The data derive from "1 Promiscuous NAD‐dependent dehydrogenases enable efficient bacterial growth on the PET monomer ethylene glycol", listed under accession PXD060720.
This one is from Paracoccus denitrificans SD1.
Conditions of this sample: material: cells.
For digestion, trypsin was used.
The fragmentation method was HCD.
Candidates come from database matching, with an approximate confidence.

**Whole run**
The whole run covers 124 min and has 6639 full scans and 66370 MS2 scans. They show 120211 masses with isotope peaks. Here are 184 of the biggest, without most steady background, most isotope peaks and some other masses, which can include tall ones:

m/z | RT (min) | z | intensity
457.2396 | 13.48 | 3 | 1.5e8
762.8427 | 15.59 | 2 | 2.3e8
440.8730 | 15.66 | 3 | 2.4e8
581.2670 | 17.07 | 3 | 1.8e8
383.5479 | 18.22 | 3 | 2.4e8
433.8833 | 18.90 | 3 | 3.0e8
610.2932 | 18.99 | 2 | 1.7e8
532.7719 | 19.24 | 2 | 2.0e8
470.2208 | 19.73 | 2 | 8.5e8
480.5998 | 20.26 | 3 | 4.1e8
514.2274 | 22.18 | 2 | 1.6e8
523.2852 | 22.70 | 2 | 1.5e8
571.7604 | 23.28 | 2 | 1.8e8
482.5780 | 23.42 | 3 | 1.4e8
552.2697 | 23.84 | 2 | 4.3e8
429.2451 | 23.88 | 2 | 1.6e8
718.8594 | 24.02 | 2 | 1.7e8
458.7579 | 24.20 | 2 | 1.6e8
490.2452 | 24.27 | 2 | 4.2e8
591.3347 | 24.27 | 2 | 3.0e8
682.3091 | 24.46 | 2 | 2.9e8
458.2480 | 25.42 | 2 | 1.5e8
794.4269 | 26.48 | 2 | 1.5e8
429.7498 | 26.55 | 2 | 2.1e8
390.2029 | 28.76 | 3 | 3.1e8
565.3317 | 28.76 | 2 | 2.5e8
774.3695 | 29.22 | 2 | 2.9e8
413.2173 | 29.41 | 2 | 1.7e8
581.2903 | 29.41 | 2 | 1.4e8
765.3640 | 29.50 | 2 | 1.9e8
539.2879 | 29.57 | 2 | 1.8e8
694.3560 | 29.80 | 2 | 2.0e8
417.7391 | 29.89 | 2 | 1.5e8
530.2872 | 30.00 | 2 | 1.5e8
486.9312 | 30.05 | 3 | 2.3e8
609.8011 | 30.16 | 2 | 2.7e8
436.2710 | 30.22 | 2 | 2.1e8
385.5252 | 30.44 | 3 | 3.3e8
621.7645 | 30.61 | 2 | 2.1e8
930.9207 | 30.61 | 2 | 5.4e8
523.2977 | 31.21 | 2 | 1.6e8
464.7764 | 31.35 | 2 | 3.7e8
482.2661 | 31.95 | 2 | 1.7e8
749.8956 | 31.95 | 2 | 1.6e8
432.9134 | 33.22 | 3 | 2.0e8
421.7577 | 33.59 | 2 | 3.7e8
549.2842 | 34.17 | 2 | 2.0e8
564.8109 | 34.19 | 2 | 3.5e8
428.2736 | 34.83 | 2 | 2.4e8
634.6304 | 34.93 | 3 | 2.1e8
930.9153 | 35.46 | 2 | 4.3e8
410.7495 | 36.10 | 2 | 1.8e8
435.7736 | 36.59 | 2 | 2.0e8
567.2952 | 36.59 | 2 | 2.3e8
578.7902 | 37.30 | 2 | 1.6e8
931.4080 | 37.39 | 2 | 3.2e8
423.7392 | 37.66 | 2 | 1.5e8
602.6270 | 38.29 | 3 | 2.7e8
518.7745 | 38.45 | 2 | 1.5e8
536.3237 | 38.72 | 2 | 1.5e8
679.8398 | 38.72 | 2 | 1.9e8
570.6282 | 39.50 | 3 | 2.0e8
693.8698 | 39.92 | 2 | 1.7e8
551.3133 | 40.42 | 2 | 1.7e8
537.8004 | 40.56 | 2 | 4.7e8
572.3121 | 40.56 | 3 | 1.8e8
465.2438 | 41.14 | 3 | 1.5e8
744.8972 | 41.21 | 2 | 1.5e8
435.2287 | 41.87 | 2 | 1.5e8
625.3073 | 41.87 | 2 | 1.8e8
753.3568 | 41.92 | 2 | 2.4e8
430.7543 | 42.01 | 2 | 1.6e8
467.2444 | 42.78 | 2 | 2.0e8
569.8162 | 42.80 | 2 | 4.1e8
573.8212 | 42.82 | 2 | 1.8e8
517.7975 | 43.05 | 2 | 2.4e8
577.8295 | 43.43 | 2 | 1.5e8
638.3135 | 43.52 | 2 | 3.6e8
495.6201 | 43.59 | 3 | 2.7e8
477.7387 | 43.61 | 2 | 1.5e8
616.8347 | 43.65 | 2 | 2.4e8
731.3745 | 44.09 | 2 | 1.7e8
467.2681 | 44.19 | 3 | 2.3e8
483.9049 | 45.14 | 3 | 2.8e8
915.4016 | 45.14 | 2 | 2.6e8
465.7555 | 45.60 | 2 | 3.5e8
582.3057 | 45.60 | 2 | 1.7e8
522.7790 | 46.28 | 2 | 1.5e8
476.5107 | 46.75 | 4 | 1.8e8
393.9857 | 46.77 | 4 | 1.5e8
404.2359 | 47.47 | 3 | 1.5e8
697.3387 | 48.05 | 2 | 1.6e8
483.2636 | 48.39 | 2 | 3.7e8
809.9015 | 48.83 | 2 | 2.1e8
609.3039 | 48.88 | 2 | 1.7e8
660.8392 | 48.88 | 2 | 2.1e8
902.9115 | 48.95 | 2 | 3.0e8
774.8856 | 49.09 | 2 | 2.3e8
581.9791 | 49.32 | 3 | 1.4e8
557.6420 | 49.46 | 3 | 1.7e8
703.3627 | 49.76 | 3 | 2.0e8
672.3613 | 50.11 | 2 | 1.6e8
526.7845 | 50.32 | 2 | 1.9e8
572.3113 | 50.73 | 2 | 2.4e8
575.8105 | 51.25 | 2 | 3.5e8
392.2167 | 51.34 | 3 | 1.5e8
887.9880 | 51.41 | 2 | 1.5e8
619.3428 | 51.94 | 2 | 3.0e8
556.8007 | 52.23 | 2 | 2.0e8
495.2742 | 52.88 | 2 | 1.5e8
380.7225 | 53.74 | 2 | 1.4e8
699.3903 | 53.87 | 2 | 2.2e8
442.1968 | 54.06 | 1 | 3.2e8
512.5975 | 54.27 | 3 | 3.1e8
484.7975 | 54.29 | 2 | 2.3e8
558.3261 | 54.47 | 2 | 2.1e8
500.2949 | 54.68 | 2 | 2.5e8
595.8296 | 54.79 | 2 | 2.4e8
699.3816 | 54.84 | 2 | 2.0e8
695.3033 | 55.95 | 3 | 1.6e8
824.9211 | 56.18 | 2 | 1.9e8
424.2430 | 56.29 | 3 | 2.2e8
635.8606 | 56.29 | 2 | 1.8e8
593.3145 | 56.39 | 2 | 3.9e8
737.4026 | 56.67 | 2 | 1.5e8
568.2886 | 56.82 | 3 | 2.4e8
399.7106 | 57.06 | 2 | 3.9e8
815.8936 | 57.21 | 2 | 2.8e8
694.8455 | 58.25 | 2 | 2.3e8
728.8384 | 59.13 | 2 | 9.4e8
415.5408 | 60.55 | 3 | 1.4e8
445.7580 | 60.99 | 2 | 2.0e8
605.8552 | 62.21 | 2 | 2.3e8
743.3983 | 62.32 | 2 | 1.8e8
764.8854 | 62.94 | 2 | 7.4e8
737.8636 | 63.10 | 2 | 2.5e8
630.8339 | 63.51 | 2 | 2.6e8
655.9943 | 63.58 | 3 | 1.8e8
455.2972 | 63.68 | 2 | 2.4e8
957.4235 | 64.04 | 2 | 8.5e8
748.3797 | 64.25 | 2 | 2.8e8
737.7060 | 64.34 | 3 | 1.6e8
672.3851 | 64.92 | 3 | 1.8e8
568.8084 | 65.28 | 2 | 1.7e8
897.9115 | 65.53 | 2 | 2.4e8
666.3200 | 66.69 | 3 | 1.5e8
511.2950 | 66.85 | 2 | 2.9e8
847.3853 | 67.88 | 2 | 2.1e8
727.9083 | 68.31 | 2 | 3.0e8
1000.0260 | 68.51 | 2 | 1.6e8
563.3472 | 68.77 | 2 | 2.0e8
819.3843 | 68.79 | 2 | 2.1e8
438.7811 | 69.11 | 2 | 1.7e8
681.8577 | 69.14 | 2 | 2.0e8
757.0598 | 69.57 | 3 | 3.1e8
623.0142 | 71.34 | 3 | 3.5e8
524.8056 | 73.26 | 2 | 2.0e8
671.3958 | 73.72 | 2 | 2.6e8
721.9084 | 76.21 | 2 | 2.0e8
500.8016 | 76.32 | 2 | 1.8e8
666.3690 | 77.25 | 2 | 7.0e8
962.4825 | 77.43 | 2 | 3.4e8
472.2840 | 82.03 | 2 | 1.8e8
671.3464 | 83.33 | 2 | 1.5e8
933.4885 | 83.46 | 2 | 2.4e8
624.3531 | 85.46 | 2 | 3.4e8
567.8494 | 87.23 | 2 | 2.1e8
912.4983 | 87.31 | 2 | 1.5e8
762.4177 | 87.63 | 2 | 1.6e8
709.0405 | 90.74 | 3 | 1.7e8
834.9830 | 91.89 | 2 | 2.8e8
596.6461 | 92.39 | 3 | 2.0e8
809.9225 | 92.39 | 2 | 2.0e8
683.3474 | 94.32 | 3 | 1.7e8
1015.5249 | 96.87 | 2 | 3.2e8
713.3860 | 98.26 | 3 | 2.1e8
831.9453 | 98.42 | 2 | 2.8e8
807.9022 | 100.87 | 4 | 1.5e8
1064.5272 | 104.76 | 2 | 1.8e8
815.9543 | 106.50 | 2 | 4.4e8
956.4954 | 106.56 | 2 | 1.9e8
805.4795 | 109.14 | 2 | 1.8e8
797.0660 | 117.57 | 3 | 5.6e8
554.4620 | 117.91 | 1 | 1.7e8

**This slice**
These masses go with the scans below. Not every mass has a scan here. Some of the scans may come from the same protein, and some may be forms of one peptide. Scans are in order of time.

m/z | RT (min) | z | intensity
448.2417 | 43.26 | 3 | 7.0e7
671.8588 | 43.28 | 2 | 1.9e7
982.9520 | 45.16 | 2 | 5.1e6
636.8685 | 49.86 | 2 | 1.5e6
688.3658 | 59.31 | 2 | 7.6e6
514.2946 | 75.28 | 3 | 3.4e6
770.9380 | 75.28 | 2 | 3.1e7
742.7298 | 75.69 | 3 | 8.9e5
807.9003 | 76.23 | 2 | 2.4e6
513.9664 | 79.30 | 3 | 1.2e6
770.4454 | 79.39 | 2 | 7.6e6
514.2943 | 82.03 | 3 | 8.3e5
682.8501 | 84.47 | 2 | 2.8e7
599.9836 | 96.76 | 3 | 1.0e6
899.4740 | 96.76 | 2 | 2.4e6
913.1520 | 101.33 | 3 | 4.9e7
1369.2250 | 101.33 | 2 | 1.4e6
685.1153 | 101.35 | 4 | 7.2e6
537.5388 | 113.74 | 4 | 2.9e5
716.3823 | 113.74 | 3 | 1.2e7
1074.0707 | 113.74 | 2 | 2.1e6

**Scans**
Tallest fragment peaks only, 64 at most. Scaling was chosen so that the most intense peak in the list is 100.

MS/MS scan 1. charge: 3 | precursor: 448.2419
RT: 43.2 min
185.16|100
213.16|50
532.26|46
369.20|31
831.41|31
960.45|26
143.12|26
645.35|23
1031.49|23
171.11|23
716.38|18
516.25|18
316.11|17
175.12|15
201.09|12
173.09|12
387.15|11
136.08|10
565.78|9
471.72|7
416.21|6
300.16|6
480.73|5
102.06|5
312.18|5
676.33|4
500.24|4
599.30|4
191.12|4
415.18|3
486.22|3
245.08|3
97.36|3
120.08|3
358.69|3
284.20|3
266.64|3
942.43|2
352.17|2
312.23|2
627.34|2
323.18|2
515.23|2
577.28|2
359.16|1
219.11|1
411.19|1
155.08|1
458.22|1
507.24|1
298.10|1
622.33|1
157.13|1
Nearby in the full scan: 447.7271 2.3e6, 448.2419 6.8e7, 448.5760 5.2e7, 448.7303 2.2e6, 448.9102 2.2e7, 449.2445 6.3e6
ID: VLVAEDALYGHR
Conf.: confident, 99%
Other candidates: none in contention
Protein: Electron transfer flavoprotein subunit alpha (etfA, P38974)
Labelled peaks:
185.16 → a2+
213.16 → b2+
532.26 → y4+
369.20 → y3+
831.41 → y7+
960.45 → y8+
143.12 → int VA-CO
645.35 → y5+
1031.49 → y9+
171.11 → int VA
716.38 → y6+
516.25 → y9++
316.11 → int AED
175.12 → y1+
201.09 → int AE
173.09 → int AE-CO
387.15 → int AEDA
136.08 → immonium Y
565.78 → y10++
471.72 → y8-H2O++
416.21 → y7++
300.16 → int VAE
480.73 → y8++
102.06 → immonium E
312.18 → y2+
415.18 → int VAED
245.08 → int ED
358.69 → y6++
284.20 → int LVA
266.64 → y4++
352.17 → y3-NH3+
312.23 → b3+
627.34 → b6+
323.18 → y5++
515.23 → y4-NH3+
507.24 → y9-H2O++
298.10 → int AED-H2O
622.33 → y11++

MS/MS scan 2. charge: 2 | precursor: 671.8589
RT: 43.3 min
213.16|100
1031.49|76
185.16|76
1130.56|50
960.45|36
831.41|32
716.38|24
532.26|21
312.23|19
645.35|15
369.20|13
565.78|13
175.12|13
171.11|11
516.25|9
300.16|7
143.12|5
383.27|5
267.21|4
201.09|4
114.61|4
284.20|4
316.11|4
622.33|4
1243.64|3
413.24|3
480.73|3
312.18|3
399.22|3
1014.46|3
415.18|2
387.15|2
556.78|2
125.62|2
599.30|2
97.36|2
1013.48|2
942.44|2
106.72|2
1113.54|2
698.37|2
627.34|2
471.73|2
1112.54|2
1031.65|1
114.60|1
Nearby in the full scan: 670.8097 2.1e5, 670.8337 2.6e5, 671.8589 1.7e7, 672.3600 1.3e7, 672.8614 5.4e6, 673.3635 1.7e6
The same neutral mass as scan 1, in a different charge state and at about the same time. Shared peaks include scan 1's y6+, y7+, y8+, y8++, y9+, y9++, y10++ and y11++.
ID: VLVAEDALYGHR
Conf.: confident, 99%
Other candidates: none in contention
Protein: Electron transfer flavoprotein subunit alpha (etfA, P38974)
Labelled peaks:
213.16 → b2+
1031.49 → y9+
185.16 → a2+
1130.56 → y10+
960.45 → y8+
831.41 → y7+
716.38 → y6+
532.26 → y4+
312.23 → b3+
645.35 → y5+
369.20 → y3+
565.78 → y10++
175.12 → y1+
171.11 → int VA
516.25 → y9++
300.16 → int VAE
143.12 → int VA-CO
383.27 → b4+
201.09 → int AE
284.20 → int LVA
316.11 → int AED
622.33 → y11++
1243.64 → y11+
413.24 → int LVAE
480.73 → y8++
312.18 → y2+
1014.46 → y9-NH3+
415.18 → int VAED
387.15 → int AEDA
556.78 → y10-H2O++
1013.48 → y9-H2O+
942.44 → y8-H2O+
1113.54 → y10-NH3+
698.37 → b7+
627.34 → b6+
471.73 → y8-H2O++
1112.54 → y10-H2O+

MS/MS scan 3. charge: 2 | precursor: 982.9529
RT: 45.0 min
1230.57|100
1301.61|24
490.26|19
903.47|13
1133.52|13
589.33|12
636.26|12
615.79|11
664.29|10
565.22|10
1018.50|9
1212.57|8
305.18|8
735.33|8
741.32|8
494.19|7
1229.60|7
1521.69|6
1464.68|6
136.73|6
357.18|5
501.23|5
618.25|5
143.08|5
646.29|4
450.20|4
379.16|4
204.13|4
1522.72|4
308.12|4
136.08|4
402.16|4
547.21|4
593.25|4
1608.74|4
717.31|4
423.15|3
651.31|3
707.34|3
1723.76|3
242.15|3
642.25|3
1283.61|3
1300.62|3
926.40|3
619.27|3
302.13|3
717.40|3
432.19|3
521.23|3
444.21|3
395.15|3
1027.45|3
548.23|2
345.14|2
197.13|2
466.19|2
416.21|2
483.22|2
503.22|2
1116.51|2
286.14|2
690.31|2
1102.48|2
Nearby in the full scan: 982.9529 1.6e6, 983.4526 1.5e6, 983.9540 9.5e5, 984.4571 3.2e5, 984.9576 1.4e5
ID: AAVDSGYAPN[+0.9840]DWQVGQTGK
Conf.: confident, 99%
Other candidates: none in contention
Protein: Electron transfer flavoprotein subunit alpha (etfA, P38974)
Labelled peaks:
1230.57 → y11+
1301.61 → y12+
490.26 → y5+
903.47 → y8+
1133.52 → y10+
589.33 → y6+
615.79 → y11++
664.29 → b7+
1018.50 → y9+
1212.57 → y11-H2O+
305.18 → y3+
735.33 → b8+
741.32 → int PN[+0.9840]DWQV
1521.69 → y14+
1464.68 → y13+
357.18 → b4+
501.23 → b6+
143.08 → b2+
646.29 → b7-H2O+
379.16 → int SGYA
204.13 → y2+
308.12 → int SGY
136.08 → immonium Y
1608.74 → y15+
717.31 → b8-H2O+
423.15 → int DSGY
651.31 → y12++
707.34 → a8+
1723.76 → y16+
242.15 → b3+
642.25 → int PN[+0.9840]DWQ
1283.61 → y12-H2O+
302.13 → int VDS
717.40 → y7+
444.21 → b5+
416.21 → y4-NH3+
483.22 → b6-H2O+
286.14 → int AVD

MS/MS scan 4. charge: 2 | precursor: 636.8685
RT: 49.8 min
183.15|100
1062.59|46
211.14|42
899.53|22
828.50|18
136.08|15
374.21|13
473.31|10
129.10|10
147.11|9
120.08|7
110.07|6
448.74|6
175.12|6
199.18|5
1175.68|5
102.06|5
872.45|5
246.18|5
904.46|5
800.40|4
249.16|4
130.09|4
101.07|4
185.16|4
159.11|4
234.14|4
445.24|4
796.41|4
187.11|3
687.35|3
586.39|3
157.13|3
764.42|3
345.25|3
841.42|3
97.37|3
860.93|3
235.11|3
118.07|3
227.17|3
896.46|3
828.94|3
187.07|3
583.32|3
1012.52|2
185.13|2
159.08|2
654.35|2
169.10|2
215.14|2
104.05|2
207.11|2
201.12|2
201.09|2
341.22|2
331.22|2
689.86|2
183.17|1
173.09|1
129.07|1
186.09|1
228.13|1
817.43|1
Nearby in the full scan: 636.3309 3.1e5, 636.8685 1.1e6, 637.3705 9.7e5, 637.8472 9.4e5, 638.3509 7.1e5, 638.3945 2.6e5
ID: PIYAGNAIQVVK
Conf.: confident, 99%
Other candidates: none in contention
Protein: Electron transfer flavoprotein subunit alpha (etfA, P38974)
Labelled peaks:
183.15 → a2+
1062.59 → y10+
211.14 → b2+
899.53 → y9+
828.50 → y8+
136.08 → immonium Y
374.21 → b3+
473.31 → y4+
129.10 → y1-H2O+
147.11 → y1+
1175.68 → y11+
246.18 → y2+
130.09 → y1-NH3+
101.07 → immonium Q
445.24 → b4+
687.35 → b7+
157.13 → int AI-CO
345.25 → y3+
235.11 → int YA
185.13 → int AI
207.11 → int YA-CO
341.22 → int IQV
129.07 → int AG
186.09 → int NA
228.13 → int QV

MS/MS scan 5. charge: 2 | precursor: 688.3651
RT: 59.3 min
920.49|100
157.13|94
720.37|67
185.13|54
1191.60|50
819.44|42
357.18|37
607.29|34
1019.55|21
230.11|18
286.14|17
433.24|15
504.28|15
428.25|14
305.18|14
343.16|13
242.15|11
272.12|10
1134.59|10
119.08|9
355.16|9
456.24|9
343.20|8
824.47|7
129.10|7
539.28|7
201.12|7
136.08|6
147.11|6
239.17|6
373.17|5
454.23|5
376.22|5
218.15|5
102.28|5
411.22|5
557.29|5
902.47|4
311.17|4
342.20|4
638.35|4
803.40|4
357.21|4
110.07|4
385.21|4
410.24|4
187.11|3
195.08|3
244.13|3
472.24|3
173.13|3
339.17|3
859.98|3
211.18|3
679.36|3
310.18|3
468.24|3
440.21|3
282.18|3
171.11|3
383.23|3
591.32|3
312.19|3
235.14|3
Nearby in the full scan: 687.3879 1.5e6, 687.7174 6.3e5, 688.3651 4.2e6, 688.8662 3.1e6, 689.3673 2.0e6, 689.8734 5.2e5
ID: ALGDVTVLCAGASAK
Conf.: probable, 90%
Other candidates: none in contention
Protein: Electron transfer flavoprotein subunit alpha (etfA, P38974)
Labelled peaks:
920.49 → y10+
157.13 → a2+
720.37 → y8+
185.13 → b2+
1191.60 → y13+
819.44 → y9+
357.18 → b4+
607.29 → y7+
1019.55 → y11+
230.11 → int ASA
286.14 → int LGD
433.24 → y5+
504.28 → y6+
428.25 → a5+
305.18 → y3+
242.15 → b3+
272.12 → int GDV
1134.59 → y12+
456.24 → b5+
129.10 → y1-H2O+
539.28 → b6-H2O+
201.12 → y2-NH3+
147.11 → y1+
373.17 → int GDVT
376.22 → y4+
218.15 → y2+
557.29 → b6+
902.47 → y10-H2O+
638.35 → b7-H2O+
385.21 → int LGDV
339.17 → b4-H2O+
679.36 → precursor-H2O++
171.11 → int LG

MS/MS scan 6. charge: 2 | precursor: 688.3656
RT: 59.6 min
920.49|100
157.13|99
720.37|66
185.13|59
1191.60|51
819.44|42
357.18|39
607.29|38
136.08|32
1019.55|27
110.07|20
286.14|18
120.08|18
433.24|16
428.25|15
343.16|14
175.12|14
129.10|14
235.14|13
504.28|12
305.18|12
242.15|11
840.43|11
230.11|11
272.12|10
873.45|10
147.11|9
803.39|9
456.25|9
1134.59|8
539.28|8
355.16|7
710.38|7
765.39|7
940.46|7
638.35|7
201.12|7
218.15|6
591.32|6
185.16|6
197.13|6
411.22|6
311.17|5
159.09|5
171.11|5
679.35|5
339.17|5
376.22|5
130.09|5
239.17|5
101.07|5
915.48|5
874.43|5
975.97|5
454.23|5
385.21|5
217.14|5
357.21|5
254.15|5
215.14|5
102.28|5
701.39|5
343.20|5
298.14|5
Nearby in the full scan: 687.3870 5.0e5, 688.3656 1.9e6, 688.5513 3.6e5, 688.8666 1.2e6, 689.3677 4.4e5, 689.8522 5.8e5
Same precursor as scan 5 and at about the same time. Recurring here: scan 5's y5+, y6+, y7+, y8+, y9+, y10+, y11+ and y13+.
ID: ALGDVTVLCAGASAK
Conf.: probable, 90%
Other candidates: none in contention
Protein: Electron transfer flavoprotein subunit alpha (etfA, P38974)
Labelled peaks:
920.49 → y10+
157.13 → a2+
720.37 → y8+
185.13 → b2+
1191.60 → y13+
819.44 → y9+
357.18 → b4+
607.29 → y7+
1019.55 → y11+
286.14 → int LGD
433.24 → y5+
428.25 → a5+
129.10 → y1-H2O+
504.28 → y6+
305.18 → y3+
242.15 → b3+
230.11 → int ASA
272.12 → int GDV
147.11 → y1+
456.25 → b5+
539.28 → b6-H2O+
638.35 → b7-H2O+
201.12 → y2-NH3+
218.15 → y2+
171.11 → int LG
339.17 → b4-H2O+
376.22 → y4+
130.09 → y1-NH3+
385.21 → int LGDV

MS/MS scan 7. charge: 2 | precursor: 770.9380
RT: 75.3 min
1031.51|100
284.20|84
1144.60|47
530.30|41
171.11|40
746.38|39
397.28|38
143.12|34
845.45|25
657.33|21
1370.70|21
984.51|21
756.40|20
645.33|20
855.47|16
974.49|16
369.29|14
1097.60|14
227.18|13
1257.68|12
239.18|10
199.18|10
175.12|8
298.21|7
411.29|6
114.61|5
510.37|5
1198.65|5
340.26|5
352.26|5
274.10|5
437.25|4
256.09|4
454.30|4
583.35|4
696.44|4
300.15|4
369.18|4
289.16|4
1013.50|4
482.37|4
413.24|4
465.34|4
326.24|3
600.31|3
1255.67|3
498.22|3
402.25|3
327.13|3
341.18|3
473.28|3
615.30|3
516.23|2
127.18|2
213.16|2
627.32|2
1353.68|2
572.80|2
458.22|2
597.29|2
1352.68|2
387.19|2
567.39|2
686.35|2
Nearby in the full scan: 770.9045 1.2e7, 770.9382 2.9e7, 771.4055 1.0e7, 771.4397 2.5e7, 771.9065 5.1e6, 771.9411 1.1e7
ID: AVLLLGEVTN[+0.9840]GALNR
Conf.: confident, 99%
Other candidates: none in contention
Protein: Electron transfer flavoprotein subunit alpha (etfA, P38974)
Labelled peaks:
1031.51 → y10+
284.20 → b3+
1144.60 → y11+
530.30 → y5+
171.11 → b2+
746.38 → y7+
397.28 → b4+
143.12 → a2+
845.45 → y8+
645.33 → y6+
974.49 → y9+
369.29 → a4+
227.18 → int LL
1257.68 → y12+
199.18 → int LL-CO
175.12 → y1+
510.37 → b5+
340.26 → int LLL
274.10 → int TN[+0.9840]G
256.09 → int TN[+0.9840]G-H2O
300.15 → int LGE
289.16 → y2+
1013.50 → y10-H2O+
482.37 → a5+
413.24 → int LLGE
326.24 → int VLL
402.25 → y3+
473.28 → y4+
213.16 → int VL
572.80 → y11++
387.19 → int GEVT
567.39 → b6+

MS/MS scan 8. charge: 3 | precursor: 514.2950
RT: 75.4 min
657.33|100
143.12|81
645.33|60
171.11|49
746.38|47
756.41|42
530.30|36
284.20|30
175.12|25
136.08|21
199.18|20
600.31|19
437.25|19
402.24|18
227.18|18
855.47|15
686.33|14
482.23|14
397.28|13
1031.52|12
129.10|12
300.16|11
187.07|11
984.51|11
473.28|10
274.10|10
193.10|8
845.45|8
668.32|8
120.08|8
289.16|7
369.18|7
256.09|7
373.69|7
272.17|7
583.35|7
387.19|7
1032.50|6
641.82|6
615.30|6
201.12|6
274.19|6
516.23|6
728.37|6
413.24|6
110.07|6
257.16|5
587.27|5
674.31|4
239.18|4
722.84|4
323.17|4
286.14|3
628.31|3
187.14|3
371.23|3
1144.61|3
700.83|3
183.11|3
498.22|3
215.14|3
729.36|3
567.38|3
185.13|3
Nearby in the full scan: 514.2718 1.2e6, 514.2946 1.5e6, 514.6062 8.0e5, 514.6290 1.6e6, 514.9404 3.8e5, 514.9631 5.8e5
Same neutral mass as scan 7, in a different charge state and at about the same time. Recurring here: scan 7's y3+, y4+, y5+, y6+, y7+, y8+, y10+ and y11+.
ID: AVLLLGEVTN[+0.9840]GALNR
Conf.: confident, 99%
Other candidates: none in contention
Protein: Electron transfer flavoprotein subunit alpha (etfA, P38974)
Labelled peaks:
143.12 → a2+
645.33 → y6+
171.11 → b2+
746.38 → y7+
530.30 → y5+
284.20 → b3+
175.12 → y1+
199.18 → int LL-CO
402.24 → y3+
227.18 → int LL
397.28 → b4+
1031.52 → y10+
300.16 → int LGE
187.07 → int GE
473.28 → y4+
274.10 → int TN[+0.9840]G
845.45 → y8+
289.16 → y2+
256.09 → int TN[+0.9840]G-H2O
373.69 → y7++
387.19 → int GEVT
201.12 → int VT
728.37 → y7-H2O+
413.24 → int LLGE
323.17 → y6++
286.14 → int GEV
628.31 → y6-NH3+
1144.61 → y11+
183.11 → int VT-H2O
567.38 → b6+
185.13 → int AL

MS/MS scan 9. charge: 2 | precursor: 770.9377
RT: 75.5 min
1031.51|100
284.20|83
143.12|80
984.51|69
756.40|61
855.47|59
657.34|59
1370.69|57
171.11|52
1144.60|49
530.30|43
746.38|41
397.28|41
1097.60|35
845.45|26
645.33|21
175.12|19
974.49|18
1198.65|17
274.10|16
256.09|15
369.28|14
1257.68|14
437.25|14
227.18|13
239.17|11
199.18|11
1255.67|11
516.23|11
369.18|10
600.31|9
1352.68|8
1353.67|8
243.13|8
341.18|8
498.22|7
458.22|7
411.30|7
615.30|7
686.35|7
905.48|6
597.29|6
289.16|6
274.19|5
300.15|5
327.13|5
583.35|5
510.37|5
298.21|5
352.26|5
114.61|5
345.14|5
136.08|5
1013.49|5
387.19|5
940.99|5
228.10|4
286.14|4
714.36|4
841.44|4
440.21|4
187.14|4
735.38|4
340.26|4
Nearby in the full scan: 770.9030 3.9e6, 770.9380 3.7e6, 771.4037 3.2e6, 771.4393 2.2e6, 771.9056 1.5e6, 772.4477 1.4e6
Same precursor as scan 7 and at about the same time. The peaks in common include scan 7's y5+, y6+, y7+, y8+, y9+, y10+, y11+ and y12+.
ID: AVLLLGEVTN[+0.9840]GALNR
Conf.: confident, 99%
Other candidates: none in contention
Protein: Electron transfer flavoprotein subunit alpha (etfA, P38974)
Labelled peaks:
1031.51 → y10+
284.20 → b3+
143.12 → a2+
171.11 → b2+
1144.60 → y11+
530.30 → y5+
746.38 → y7+
397.28 → b4+
845.45 → y8+
645.33 → y6+
175.12 → y1+
974.49 → y9+
274.10 → int TN[+0.9840]G
256.09 → int TN[+0.9840]G-H2O
369.28 → a4+
1257.68 → y12+
227.18 → int LL
199.18 → int LL-CO
289.16 → y2+
300.15 → int LGE
510.37 → b5+
345.14 → int TN[+0.9840]GA
387.19 → int GEVT
286.14 → int GEV
340.26 → int LLL

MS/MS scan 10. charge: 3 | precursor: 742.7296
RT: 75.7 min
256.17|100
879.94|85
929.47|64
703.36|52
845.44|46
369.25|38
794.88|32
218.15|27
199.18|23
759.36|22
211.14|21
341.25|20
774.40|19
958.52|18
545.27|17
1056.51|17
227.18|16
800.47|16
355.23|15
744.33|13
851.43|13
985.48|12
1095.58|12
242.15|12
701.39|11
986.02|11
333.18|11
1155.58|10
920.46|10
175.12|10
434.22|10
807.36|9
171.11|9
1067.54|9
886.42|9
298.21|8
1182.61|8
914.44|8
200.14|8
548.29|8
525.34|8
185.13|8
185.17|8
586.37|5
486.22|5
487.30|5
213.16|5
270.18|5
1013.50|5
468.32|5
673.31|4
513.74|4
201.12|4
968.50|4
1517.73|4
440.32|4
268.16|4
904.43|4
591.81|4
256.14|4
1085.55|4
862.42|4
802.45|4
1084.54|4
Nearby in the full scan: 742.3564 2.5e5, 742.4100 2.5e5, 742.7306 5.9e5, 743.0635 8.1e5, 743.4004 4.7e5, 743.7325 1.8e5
ID: AALIVGLAGDYSHIAAPATTDAK
Conf.: confident, 99%
Other candidates: none in contention
Protein: Electron transfer flavoprotein subunit alpha (etfA, P38974)
Labelled peaks:
256.17 → b3+
879.94 → y18++
929.47 → y19++
703.36 → y7+
845.44 → y9+
369.25 → b4+
794.88 → y16++
218.15 → y2+
199.18 → int LI-CO
759.36 → y15++
341.25 → a4+
774.40 → y8+
958.52 → y10+
227.18 → int LI
851.43 → y17++
1095.58 → y11+
242.15 → int GLA
986.02 → y20++
920.46 → y19-H2O++
434.22 → y4+
171.11 → int GL
298.21 → int ALI
1182.61 → y12+
200.14 → y2-H2O+
548.29 → y11++
525.34 → b6+
185.13 → int AL
185.17 → int IV-CO
486.22 → int PATTD
213.16 → int IV
270.18 → int IVG
468.32 → b5+
201.12 → y2-NH3+
1517.73 → y15+
440.32 → a5+
591.81 → y12++

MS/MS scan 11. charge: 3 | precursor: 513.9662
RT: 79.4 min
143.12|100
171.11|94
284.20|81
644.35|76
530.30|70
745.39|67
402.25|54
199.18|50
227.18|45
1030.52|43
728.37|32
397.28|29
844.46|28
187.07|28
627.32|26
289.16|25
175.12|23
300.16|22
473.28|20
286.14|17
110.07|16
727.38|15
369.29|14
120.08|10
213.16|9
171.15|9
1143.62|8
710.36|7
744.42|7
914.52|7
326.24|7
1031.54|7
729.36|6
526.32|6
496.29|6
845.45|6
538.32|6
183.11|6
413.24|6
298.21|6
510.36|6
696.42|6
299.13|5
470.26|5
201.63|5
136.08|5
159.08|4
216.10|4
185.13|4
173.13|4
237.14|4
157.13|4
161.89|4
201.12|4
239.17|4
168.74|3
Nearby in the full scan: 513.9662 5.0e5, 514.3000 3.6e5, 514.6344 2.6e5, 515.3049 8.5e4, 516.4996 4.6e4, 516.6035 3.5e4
Against scan 9, the neutral mass is about 0.98 Da lighter. Shared peaks include that scan's b2+, b3+, b4+, b5+, y1+, y2+ and y5+. Shifted by that mass: scan 9's y6+ to 644.35, y7+ to 745.39, y8+ to 844.46, y10+ to 1030.52.
ID: AVLLLGEVTNGALNR
Conf.: confident, 99%
Other candidates: none in contention
Protein: Electron transfer flavoprotein subunit alpha (etfA, P38974)
Labelled peaks:
143.12 → a2+
171.11 → b2+
284.20 → b3+
644.35 → y6+
530.30 → y5+
745.39 → y7+
402.25 → y3+
199.18 → int LL-CO
227.18 → int LL
1030.52 → y10+
728.37 → y7-NH3+
397.28 → b4+
844.46 → y8+
187.07 → int GE
627.32 → y6-NH3+
289.16 → y2+
175.12 → y1+
300.16 → int LGE
473.28 → y4+
286.14 → int GEV
727.38 → y7-H2O+
369.29 → a4+
213.16 → int VL
326.24 → int VLL
183.11 → int VT-H2O
413.24 → int LLGE
510.36 → b5+
696.42 → b7+
201.63 → y3++
159.08 → int GE-CO
216.10 → int TN
185.13 → int AL
173.13 → int VT-CO
237.14 → y4++
157.13 → int AL-CO
201.12 → int VT

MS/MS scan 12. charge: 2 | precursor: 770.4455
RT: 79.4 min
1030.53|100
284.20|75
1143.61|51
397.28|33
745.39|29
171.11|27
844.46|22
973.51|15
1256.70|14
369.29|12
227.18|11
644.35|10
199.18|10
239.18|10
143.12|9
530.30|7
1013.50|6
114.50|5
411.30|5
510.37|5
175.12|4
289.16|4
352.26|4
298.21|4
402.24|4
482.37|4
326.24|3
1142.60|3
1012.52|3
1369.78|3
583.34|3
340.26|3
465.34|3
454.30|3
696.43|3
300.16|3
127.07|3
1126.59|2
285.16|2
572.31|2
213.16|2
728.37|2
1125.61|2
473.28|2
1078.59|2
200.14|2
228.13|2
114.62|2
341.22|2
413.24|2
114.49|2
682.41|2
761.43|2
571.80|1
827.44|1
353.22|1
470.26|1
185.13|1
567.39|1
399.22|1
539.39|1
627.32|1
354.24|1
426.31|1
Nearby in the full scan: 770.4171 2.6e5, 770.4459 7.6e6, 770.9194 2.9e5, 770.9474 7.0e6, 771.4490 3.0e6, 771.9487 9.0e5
Same neutral mass as scan 11, at another charge and at about the same time. The peaks in common include that scan's y2+, y3+, y4+, y5+, y6+, y7+, y8+ and y10+.
ID: AVLLLGEVTNGALNR
Conf.: confident, 99%
Other candidates: none in contention
Protein: Electron transfer flavoprotein subunit alpha (etfA, P38974)
Labelled peaks:
1030.53 → y10+
284.20 → b3+
1143.61 → y11+
397.28 → b4+
745.39 → y7+
171.11 → b2+
844.46 → y8+
973.51 → y9+
1256.70 → y12+
369.29 → a4+
227.18 → int LL
644.35 → y6+
199.18 → int LL-CO
143.12 → a2+
530.30 → y5+
1013.50 → y10-NH3+
510.37 → b5+
175.12 → y1+
289.16 → y2+
402.24 → y3+
482.37 → a5+
326.24 → int VLL
1012.52 → y10-H2O+
1369.78 → y13+
340.26 → int LLL
696.43 → b7+
300.16 → int LGE
1126.59 → y11-NH3+
572.31 → y11++
213.16 → int VL
728.37 → y7-NH3+
1125.61 → y11-H2O+
473.28 → y4+
200.14 → int LN-CO
228.13 → int LN
413.24 → int LLGE
761.43 → precursor-H2O++
827.44 → y8-NH3+
185.13 → int AL
567.39 → b6+
399.22 → int LGEV
539.39 → a6+
627.32 → y6-NH3+

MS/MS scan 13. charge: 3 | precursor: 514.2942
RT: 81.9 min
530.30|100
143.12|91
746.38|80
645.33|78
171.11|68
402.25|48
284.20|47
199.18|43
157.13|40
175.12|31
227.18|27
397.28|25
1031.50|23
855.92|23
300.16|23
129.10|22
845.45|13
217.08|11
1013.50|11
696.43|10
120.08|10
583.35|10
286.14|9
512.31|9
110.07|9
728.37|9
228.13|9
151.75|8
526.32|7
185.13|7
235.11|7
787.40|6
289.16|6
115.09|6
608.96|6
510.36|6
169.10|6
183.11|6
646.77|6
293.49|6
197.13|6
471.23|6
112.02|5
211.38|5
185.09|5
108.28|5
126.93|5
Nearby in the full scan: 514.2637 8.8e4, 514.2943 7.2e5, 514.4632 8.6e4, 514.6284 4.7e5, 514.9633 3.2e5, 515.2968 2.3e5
Same neutral mass as scan 9, in a different charge state, but 6 min later. Recurring here: scan 9's b4+, b5+, y1+, y2+, y5+, y6+, y7+ and y8+.
ID: AVLLLGEVTN[+0.9840]GALNR
Conf.: confident, 99%
Other candidates: none in contention
Protein: Electron transfer flavoprotein subunit alpha (etfA, P38974)
Labelled peaks:
530.30 → y5+
143.12 → a2+
746.38 → y7+
645.33 → y6+
171.11 → b2+
402.25 → y3+
284.20 → b3+
199.18 → int LL-CO
157.13 → int AL-CO
175.12 → y1+
227.18 → int LL
397.28 → b4+
300.16 → int LGE
845.45 → y8+
217.08 → int TN[+0.9840]
1013.50 → y10-H2O+
696.43 → b7+
286.14 → int GEV
728.37 → y7-H2O+
228.13 → int LN
185.13 → int AL
289.16 → y2+
510.36 → b5+

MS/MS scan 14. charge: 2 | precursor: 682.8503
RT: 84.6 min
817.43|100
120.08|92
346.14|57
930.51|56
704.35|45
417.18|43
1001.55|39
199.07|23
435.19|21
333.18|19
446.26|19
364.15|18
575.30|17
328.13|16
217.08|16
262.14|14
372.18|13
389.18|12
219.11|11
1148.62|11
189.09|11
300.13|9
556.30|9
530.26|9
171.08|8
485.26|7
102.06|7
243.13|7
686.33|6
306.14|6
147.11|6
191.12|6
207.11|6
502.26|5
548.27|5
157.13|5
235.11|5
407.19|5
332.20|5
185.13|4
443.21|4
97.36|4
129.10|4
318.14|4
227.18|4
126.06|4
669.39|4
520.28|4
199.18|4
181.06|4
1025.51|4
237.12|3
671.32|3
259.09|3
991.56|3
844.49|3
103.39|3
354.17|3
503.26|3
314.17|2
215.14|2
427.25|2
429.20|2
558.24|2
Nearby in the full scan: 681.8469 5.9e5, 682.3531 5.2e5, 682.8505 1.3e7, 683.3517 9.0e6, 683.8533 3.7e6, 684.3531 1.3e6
ID: ESFAIIEELADK
Conf.: confident, 99%
Other candidates: none in contention
Protein: Electron transfer flavoprotein subunit alpha (etfA, P38974)
Labelled peaks:
817.43 → y7+
120.08 → immonium F
346.14 → b3-H2O+
930.51 → y8+
704.35 → y6+
417.18 → b4-H2O+
1001.55 → y9+
199.07 → b2-H2O+
435.19 → b4+
333.18 → y3+
446.26 → y4+
364.15 → b3+
575.30 → y5+
217.08 → b2+
262.14 → y2+
372.18 → int IEE
219.11 → int FA
1148.62 → y10+
189.09 → a2+
530.26 → b5-H2O+
485.26 → int IIEE
102.06 → a1+
243.13 → int IE
686.33 → y6-H2O+
306.14 → int SFA
147.11 → y1+
191.12 → int FA-CO
207.11 → int SF-CO
548.27 → b5+
157.13 → int AI-CO
235.11 → int SF
407.19 → a4+
332.20 → int FAI
185.13 → int AI
443.21 → int EELA
129.10 → y1-H2O+
227.18 → int II
520.28 → a5+
199.18 → int II-CO
259.09 → int EE
354.17 → int IEE-H2O
314.17 → int ELA
215.14 → int IE-CO
427.25 → int AIIE
429.20 → int ELAD

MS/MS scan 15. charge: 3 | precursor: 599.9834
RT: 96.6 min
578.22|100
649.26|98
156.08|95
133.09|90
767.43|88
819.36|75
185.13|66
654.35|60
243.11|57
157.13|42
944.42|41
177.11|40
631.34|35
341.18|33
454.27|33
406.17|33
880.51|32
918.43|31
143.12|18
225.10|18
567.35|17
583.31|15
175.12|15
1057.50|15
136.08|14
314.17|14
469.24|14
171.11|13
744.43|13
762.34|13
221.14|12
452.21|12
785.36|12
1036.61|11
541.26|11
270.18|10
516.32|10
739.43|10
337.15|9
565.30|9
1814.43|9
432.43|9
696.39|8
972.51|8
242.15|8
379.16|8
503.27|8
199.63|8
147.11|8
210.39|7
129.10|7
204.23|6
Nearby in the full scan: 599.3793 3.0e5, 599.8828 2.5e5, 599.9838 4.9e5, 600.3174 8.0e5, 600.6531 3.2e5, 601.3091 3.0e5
ID: LAEPTAALIVGLAGDYSH
Conf.: confident, 99%
Other candidates: none in contention
Protein: Electron transfer flavoprotein subunit alpha (etfA, P38974)
Labelled peaks:
578.22 → y5+
649.26 → y6+
156.08 → y1+
767.43 → b8+
819.36 → y8+
185.13 → b2+
654.35 → b7+
243.11 → y2+
157.13 → a2+
341.18 → int PTAA
454.27 → int PTAAL
406.17 → y3+
880.51 → b9+
918.43 → y9+
143.12 → int GL-CO
225.10 → y2-H2O+
567.35 → int PTAALI
583.31 → b6+
136.08 → immonium Y
314.17 → b3+
171.11 → int GL
762.34 → y7+
1036.61 → b11+
270.18 → int IVG
565.30 → b6-H2O+
242.15 → int GLA

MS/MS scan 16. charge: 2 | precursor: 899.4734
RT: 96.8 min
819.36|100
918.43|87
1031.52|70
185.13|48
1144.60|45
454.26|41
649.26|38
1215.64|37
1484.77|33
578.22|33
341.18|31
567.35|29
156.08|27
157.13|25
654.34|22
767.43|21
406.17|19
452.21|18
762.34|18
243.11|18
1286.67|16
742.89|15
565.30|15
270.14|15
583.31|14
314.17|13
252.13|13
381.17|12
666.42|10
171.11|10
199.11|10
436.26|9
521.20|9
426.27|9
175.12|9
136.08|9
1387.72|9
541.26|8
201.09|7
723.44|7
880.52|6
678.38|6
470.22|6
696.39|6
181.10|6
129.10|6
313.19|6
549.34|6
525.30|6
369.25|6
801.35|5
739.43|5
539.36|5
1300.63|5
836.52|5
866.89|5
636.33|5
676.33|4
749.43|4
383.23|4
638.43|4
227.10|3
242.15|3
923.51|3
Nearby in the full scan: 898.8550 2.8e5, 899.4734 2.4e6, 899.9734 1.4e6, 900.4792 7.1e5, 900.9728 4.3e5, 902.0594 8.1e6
Same neutral mass as scan 15, in a different charge state and at about the same time. Shared peaks include scan 15's y1+, y2+, y3+, y5+, y6+, y7+, y8+ and y9+.
ID: LAEPTAALIVGLAGDYSH
Conf.: confident, 99%
Other candidates: none in contention
Protein: Electron transfer flavoprotein subunit alpha (etfA, P38974)
Labelled peaks:
819.36 → y8+
918.43 → y9+
1031.52 → y10+
185.13 → b2+
1144.60 → y11+
454.26 → int PTAAL
649.26 → y6+
1215.64 → y12+
1484.77 → y15+
578.22 → y5+
341.18 → int PTAA
567.35 → int PTAALI
156.08 → y1+
157.13 → a2+
654.34 → b7+
767.43 → b8+
406.17 → y3+
762.34 → y7+
243.11 → y2+
1286.67 → y13+
742.89 → y15++
565.30 → b6-H2O+
270.14 → int PTA
583.31 → b6+
314.17 → b3+
252.13 → int PTA-H2O
171.11 → int GL
199.11 → int PT
521.20 → y4+
136.08 → immonium Y
1387.72 → y14+
201.09 → int AE
880.52 → b9+
181.10 → int PT-H2O
369.25 → int AALI
801.35 → y8-H2O+
739.43 → a8+
636.33 → b7-H2O+
227.10 → int EP
242.15 → int GLA

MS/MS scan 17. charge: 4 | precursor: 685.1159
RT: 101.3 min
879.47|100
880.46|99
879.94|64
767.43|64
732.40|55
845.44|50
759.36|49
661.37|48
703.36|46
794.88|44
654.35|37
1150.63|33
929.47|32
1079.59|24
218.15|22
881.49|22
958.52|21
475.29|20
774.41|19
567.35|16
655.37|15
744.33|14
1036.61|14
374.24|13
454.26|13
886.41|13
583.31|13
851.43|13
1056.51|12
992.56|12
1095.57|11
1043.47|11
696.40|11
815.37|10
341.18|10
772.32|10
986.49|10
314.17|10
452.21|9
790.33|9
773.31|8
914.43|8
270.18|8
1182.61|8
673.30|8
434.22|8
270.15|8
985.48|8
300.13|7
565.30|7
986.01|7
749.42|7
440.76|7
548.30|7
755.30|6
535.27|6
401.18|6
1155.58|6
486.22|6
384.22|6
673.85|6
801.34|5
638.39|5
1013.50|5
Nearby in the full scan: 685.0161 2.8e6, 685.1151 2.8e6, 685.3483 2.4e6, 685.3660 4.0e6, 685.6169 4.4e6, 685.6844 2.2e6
Compared with scan 10, this peptide measures about 511.27 Da heavier. Shared peaks include scan 10's y11++, y12+, y15++, y16++, y17++, y18++, y19++ and y20++. Moved by the same mass: scan 10's b3+ to 767.43 (b8+ here), b6+ to 1036.61 (b11+ here).
ID: LAEPTAALIVGLAGDYSHIAAPATTDAK
Conf.: confident, 99%
Other candidates: none in contention
Protein: Electron transfer flavoprotein subunit alpha (etfA, P38974)
Labelled peaks:
879.94 → y18++
767.43 → b8+
845.44 → y9+
759.36 → y15++
703.36 → y7+
794.88 → y16++
654.35 → b7+
929.47 → y19++
218.15 → y2+
958.52 → y10+
774.41 → y8+
567.35 → int PTAALI
1036.61 → b11+
454.26 → int PTAAL
583.31 → b6+
851.43 → y17++
1095.57 → y11+
341.18 → int PTAA
314.17 → b3+
270.18 → int IVG
1182.61 → y12+
434.22 → y4+
565.30 → b6-H2O+
986.01 → y20++
749.42 → b8-H2O+
548.30 → y11++
535.27 → y5+
486.22 → int PATTD

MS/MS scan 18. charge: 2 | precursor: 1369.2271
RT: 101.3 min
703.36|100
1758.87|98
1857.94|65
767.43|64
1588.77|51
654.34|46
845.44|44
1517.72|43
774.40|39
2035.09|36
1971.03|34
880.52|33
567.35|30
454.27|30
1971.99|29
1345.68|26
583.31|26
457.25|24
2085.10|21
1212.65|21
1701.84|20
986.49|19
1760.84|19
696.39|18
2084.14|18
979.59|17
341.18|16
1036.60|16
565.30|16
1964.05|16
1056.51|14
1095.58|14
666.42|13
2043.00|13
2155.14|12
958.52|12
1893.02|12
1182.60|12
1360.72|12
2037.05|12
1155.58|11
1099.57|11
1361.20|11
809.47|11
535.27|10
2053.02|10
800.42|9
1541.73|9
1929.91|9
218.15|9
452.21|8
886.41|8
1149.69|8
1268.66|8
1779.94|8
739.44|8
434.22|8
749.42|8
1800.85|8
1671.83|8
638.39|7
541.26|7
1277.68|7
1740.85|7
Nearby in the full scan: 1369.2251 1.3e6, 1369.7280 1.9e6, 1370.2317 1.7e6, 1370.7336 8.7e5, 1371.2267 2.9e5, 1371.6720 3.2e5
Same neutral mass as scan 17, at another charge and at about the same time. The peaks in common include scan 17's y4+, y5+, y7+, y8+, y9+, y10+, y11+ and y12+.
ID: LAEPTAALIVGLAGDYSHIAAPATTDAK
Conf.: confident, 99%
Other candidates: none in contention
Protein: Electron transfer flavoprotein subunit alpha (etfA, P38974)
Labelled peaks:
703.36 → y7+
1758.87 → y18+
1857.94 → y19+
767.43 → b8+
1588.77 → y16+
654.34 → b7+
845.44 → y9+
1517.72 → y15+
774.40 → y8+
2035.09 → b21+
1971.03 → y20+
880.52 → b9+
567.35 → int PTAALI
454.27 → int PTAAL
1345.68 → y13+
583.31 → b6+
1212.65 → y25++
1701.84 → y17+
979.59 → b10+
341.18 → int PTAA
1036.60 → b11+
565.30 → b6-H2O+
1964.05 → b20+
1095.58 → y11+
2155.14 → y22+
958.52 → y10+
1893.02 → b19+
1182.60 → y12+
1360.72 → precursor-NH3++
535.27 → y5+
218.15 → y2+
1149.69 → b12+
1268.66 → y26-NH3++
1779.94 → b18+
739.44 → a8+
434.22 → y4+
749.42 → b8-H2O+
1740.85 → y18-H2O+

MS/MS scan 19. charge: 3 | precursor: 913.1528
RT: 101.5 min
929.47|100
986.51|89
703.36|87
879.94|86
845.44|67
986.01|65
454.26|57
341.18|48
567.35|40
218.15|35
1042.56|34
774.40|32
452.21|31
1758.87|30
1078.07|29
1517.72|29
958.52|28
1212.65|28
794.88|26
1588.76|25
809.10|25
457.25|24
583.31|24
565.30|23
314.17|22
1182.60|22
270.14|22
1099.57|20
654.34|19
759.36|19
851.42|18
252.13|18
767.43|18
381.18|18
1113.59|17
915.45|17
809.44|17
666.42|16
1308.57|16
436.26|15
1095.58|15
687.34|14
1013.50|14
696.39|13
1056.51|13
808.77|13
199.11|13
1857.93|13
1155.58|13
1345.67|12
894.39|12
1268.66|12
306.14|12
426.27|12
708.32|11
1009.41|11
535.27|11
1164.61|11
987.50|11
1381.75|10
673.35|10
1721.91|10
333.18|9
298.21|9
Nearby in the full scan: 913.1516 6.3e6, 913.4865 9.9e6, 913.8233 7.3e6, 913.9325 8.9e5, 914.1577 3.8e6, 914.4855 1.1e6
Same neutral mass as scan 17, in a different charge state and at about the same time. Shared peaks include that scan's y11+, y12+, y15++, y16++, y17++, y18++, y19++ and y20++.
ID: LAEPTAALIVGLAGDYSHIAAPATTDAK
Conf.: confident, 99%
Other candidates: none in contention
Protein: Electron transfer flavoprotein subunit alpha (etfA, P38974)
Labelled peaks:
929.47 → y19++
986.51 → y20++ iso1
703.36 → y7+
879.94 → y18++
845.44 → y9+
986.01 → y20++
454.26 → int PTAAL
341.18 → int PTAA
567.35 → int PTAALI
218.15 → y2+
1042.56 → y21++
774.40 → y8+
1758.87 → y18+
1078.07 → y22++
1517.72 → y15+
958.52 → y10+
1212.65 → y25++
794.88 → y16++
1588.76 → y16+
809.10 → y25+++ iso1
583.31 → b6+
565.30 → b6-H2O+
314.17 → b3+
1182.60 → y12+
270.14 → int PTA
654.34 → b7+
759.36 → y15++
851.42 → y17++
252.13 → int PTA-H2O
767.43 → b8+
1113.59 → y23++
1095.58 → y11+
808.77 → y25+++
199.11 → int PT
1857.93 → y19+
1345.67 → y13+
1268.66 → y26-NH3++
535.27 → y5+
673.35 → y13++
333.18 → y3+
298.21 → int ALI

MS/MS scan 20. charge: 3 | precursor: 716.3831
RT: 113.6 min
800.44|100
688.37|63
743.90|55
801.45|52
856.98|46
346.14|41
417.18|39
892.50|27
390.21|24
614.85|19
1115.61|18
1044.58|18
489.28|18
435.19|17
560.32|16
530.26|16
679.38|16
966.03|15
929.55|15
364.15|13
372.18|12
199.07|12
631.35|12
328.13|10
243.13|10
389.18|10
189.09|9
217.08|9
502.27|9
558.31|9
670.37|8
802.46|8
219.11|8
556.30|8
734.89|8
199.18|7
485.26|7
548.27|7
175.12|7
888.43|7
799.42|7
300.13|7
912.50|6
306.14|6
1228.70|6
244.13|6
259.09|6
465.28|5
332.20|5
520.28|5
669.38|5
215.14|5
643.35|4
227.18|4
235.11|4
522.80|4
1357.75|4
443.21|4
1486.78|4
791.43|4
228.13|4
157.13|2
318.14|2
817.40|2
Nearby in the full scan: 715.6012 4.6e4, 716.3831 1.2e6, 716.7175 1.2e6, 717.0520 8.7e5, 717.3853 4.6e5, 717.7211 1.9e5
Against scan 14, the neutral mass is about 782.44 Da heavier. Recurring here: that scan's b2+, b3+, b4+ and b5+. Moved by the same mass: that scan's y1+ to 929.55 (y10+ here), y2+ to 1044.58 (y11+ here), y3+ to 1115.61 (y12+ here), y4+ to 1228.70 (y13+ here), y5+ to 1357.75 (y14+ here).
ID: ESFAIIEELADKLGAAVGASR
Conf.: confident, 99%
Other candidates: none in contention
Protein: Electron transfer flavoprotein subunit alpha (etfA, P38974)
Labelled peaks:
800.44 → y16++
688.37 → y8+
743.90 → y15++
801.45 → y9+
856.98 → y17++
346.14 → b3-H2O+
417.18 → b4-H2O+
892.50 → y18++
390.21 → y4+
614.85 → y13++
1115.61 → y12+
1044.58 → y11+
489.28 → y5+
435.19 → b4+
560.32 → y6+
530.26 → b5-H2O+
679.38 → y14++
966.03 → y19++
929.55 → y10+
364.15 → b3+
372.18 → int IEE
199.07 → b2-H2O+
631.35 → y7+
243.13 → int IE
189.09 → a2+
217.08 → b2+
558.31 → y12++
219.11 → int FA
734.89 → y15-H2O++
199.18 → int II-CO
485.26 → int IIEE
548.27 → b5+
175.12 → y1+
306.14 → int SFA
1228.70 → y13+
244.13 → int DK
259.09 → int EE
465.28 → y10++
332.20 → int FAI
520.28 → a5+
215.14 → int IE-CO
643.35 → b6-H2O+
227.18 → int II
235.11 → int SF
522.80 → y11++
1357.75 → y14+
443.21 → int EELA
1486.78 → y15+
791.43 → y16-H2O++
228.13 → int AVG

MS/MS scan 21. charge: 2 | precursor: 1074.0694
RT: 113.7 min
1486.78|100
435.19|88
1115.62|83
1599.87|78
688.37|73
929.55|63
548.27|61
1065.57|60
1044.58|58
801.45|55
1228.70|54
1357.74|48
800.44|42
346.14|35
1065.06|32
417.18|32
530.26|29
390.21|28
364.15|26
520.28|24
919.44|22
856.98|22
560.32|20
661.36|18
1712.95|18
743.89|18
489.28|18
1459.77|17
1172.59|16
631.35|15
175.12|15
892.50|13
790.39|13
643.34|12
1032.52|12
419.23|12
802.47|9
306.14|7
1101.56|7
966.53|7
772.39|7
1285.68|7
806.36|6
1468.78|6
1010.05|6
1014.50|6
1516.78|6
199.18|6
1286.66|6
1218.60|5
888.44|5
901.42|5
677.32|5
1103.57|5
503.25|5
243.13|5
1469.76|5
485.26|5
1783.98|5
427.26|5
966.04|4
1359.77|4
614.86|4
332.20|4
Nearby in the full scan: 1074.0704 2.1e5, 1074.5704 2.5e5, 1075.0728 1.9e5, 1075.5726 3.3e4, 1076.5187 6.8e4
The same neutral mass as scan 20, at another charge and at about the same time. The peaks in common include scan 20's y13++, y14+, y15+, y15++, y16++, y17++, y18++ and y19++.
ID: ESFAIIEELADKLGAAVGASR
Conf.: confident, 99%
Other candidates: none in contention
Protein: Electron transfer flavoprotein subunit alpha (etfA, P38974)
Labelled peaks:
1486.78 → y15+
435.19 → b4+
1115.62 → y12+
1599.87 → y16+
688.37 → y8+
929.55 → y10+
548.27 → b5+
1065.57 → precursor-NH3++
1044.58 → y11+
801.45 → y9+
1228.70 → y13+
1357.74 → y14+
800.44 → y16++
346.14 → b3-H2O+
1065.06 → precursor-H2O++
417.18 → b4-H2O+
530.26 → b5-H2O+
390.21 → y4+
364.15 → b3+
520.28 → a5+
919.44 → b8+
856.98 → y17++
560.32 → y6+
661.36 → b6+
1712.95 → y17+
743.89 → y15++
489.28 → y5+
1459.77 → b13+
631.35 → y7+
175.12 → y1+
892.50 → y18++
790.39 → b7+
643.34 → b6-H2O+
1032.52 → b9+
419.23 → int SFAI
306.14 → int SFA
966.53 → y19++ iso1
772.39 → b7-H2O+
1468.78 → y15-H2O+
1014.50 → b9-H2O+
1516.78 → b14+
1218.60 → b11+
901.42 → b8-H2O+
1103.57 → b10+
243.13 → int IE
1469.76 → y15-NH3+
485.26 → int IIEE
1783.98 → y18+
427.26 → int AIIE
966.04 → y19++
614.86 → y13++
332.20 → int FAI

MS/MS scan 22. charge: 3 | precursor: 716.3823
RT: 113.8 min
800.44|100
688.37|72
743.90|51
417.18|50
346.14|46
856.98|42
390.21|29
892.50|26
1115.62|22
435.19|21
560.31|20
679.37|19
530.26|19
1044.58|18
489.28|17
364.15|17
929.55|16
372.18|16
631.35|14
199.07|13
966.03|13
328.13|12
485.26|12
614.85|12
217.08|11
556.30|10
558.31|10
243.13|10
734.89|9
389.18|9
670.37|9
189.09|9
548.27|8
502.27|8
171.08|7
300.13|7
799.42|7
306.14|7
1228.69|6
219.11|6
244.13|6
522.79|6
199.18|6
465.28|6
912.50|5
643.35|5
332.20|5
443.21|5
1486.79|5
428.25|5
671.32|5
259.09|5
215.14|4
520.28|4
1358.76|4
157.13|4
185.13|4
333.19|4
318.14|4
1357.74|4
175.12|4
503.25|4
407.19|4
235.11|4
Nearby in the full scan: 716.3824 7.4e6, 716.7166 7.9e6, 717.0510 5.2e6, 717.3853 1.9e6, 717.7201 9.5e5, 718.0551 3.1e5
Same neutral mass as scan 21, in a different charge state and at about the same time. The peaks in common include that scan's y13++, y14+, y15+, y15++, y16++, y17++, y18++ and y19++.
ID: ESFAIIEELADKLGAAVGASR
Conf.: confident, 99%
Other candidates: none in contention
Protein: Electron transfer flavoprotein subunit alpha (etfA, P38974)
Labelled peaks:
800.44 → y16++
688.37 → y8+
743.90 → y15++
417.18 → b4-H2O+
346.14 → b3-H2O+
856.98 → y17++
390.21 → y4+
892.50 → y18++
1115.62 → y12+
435.19 → b4+
560.31 → y6+
679.37 → y14++
530.26 → b5-H2O+
1044.58 → y11+
489.28 → y5+
364.15 → b3+
929.55 → y10+
372.18 → int IEE
631.35 → y7+
199.07 → b2-H2O+
966.03 → y19++
485.26 → int IIEE
614.85 → y13++
217.08 → b2+
558.31 → y12++
243.13 → int IE
734.89 → y15-H2O++
189.09 → a2+
548.27 → b5+
306.14 → int SFA
1228.69 → y13+
219.11 → int FA
244.13 → int DK
522.79 → y11++
465.28 → y10++
643.35 → b6-H2O+
332.20 → int FAI
443.21 → int EELA
1486.79 → y15+
428.25 → int LADK
259.09 → int EE
215.14 → int IE-CO
520.28 → a5+
1358.76 → y14+ iso1
157.13 → int AI-CO
185.13 → int AI
333.19 → y3+
1357.74 → y14+
175.12 → y1+
407.19 → a4+
235.11 → int SF

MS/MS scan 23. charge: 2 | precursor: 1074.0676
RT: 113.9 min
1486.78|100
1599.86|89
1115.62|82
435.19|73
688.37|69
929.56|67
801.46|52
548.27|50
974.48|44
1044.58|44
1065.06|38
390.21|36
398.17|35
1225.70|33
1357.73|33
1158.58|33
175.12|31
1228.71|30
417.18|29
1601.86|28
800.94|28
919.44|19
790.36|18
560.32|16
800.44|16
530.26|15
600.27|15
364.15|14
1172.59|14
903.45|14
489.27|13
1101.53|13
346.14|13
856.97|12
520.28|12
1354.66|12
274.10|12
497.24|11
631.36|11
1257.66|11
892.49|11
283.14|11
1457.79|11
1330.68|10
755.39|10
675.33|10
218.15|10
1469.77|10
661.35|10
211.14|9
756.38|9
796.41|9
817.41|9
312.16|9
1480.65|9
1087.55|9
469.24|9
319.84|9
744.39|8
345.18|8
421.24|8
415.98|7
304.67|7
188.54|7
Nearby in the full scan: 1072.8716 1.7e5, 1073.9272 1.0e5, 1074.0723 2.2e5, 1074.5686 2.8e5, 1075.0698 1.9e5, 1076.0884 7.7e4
Same precursor as scan 21 and at about the same time. Shared peaks include scan 21's y12+, y13+, y14+, y15+, y16+, y16++, y17++ and y18++.
ID: ESFAIIEELADKLGAAVGASR
Conf.: confident, 99%
Other candidates: none in contention
Protein: Electron transfer flavoprotein subunit alpha (etfA, P38974)
Labelled peaks:
1486.78 → y15+
1599.86 → y16+
1115.62 → y12+
435.19 → b4+
688.37 → y8+
929.56 → y10+
801.46 → y9+
548.27 → b5+
1044.58 → y11+
1065.06 → precursor-H2O++
390.21 → y4+
1357.73 → y14+
175.12 → y1+
1228.71 → y13+
417.18 → b4-H2O+
800.94 → y16++ iso1
919.44 → b8+
560.32 → y6+
800.44 → y16++
530.26 → b5-H2O+
364.15 → b3+
489.27 → y5+
346.14 → b3-H2O+
856.97 → y17++
520.28 → a5+
631.36 → y7+
892.49 → y18++
1469.77 → y15-NH3+
661.35 → b6+

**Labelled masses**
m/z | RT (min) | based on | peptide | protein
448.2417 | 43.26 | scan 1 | VLVAEDALYGHR | etfA
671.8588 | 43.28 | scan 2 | VLVAEDALYGHR | etfA
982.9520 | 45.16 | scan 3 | AAVDSGYAPN[+0.9840]DWQVGQTGK | etfA
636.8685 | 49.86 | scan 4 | PIYAGNAIQVVK | etfA
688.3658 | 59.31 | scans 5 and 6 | ALGDVTVLCAGASAK | etfA
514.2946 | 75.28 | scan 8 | AVLLLGEVTN[+0.9840]GALNR | etfA
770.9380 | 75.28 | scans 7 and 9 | AVLLLGEVTN[+0.9840]GALNR | etfA
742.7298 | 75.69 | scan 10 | AALIVGLAGDYSHIAAPATTDAK | etfA
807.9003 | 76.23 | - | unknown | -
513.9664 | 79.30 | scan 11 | AVLLLGEVTNGALNR | etfA
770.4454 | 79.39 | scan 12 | AVLLLGEVTNGALNR | etfA
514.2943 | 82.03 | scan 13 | AVLLLGEVTN[+0.9840]GALNR | etfA
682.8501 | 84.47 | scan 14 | ESFAIIEELADK | etfA
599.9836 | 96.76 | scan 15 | LAEPTAALIVGLAGDYSH | etfA
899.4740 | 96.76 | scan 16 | LAEPTAALIVGLAGDYSH | etfA
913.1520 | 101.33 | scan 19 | LAEPTAALIVGLAGDYSHIAAPATTDAK | etfA
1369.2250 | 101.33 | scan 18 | LAEPTAALIVGLAGDYSHIAAPATTDAK | etfA
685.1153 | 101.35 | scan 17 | LAEPTAALIVGLAGDYSHIAAPATTDAK | etfA
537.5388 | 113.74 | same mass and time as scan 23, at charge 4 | ESFAIIEELADKLGAAVGASR | etfA
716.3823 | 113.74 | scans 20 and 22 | ESFAIIEELADKLGAAVGASR | etfA
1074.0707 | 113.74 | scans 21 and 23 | ESFAIIEELADKLGAAVGASR | etfA

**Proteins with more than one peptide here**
- Scans 1, 2, 3, 4, 5, 6, 7, 8, 9, 10, 11, 12, 13, 14, 15, 16, 17, 18, 19, 20, 21, 22 and 23: 10 peptides of Electron transfer flavoprotein subunit alpha (etfA, P38974). These scans cover residues 2-16, 28-42, 57-96, 126-137 and 207-246 of its 308 residues.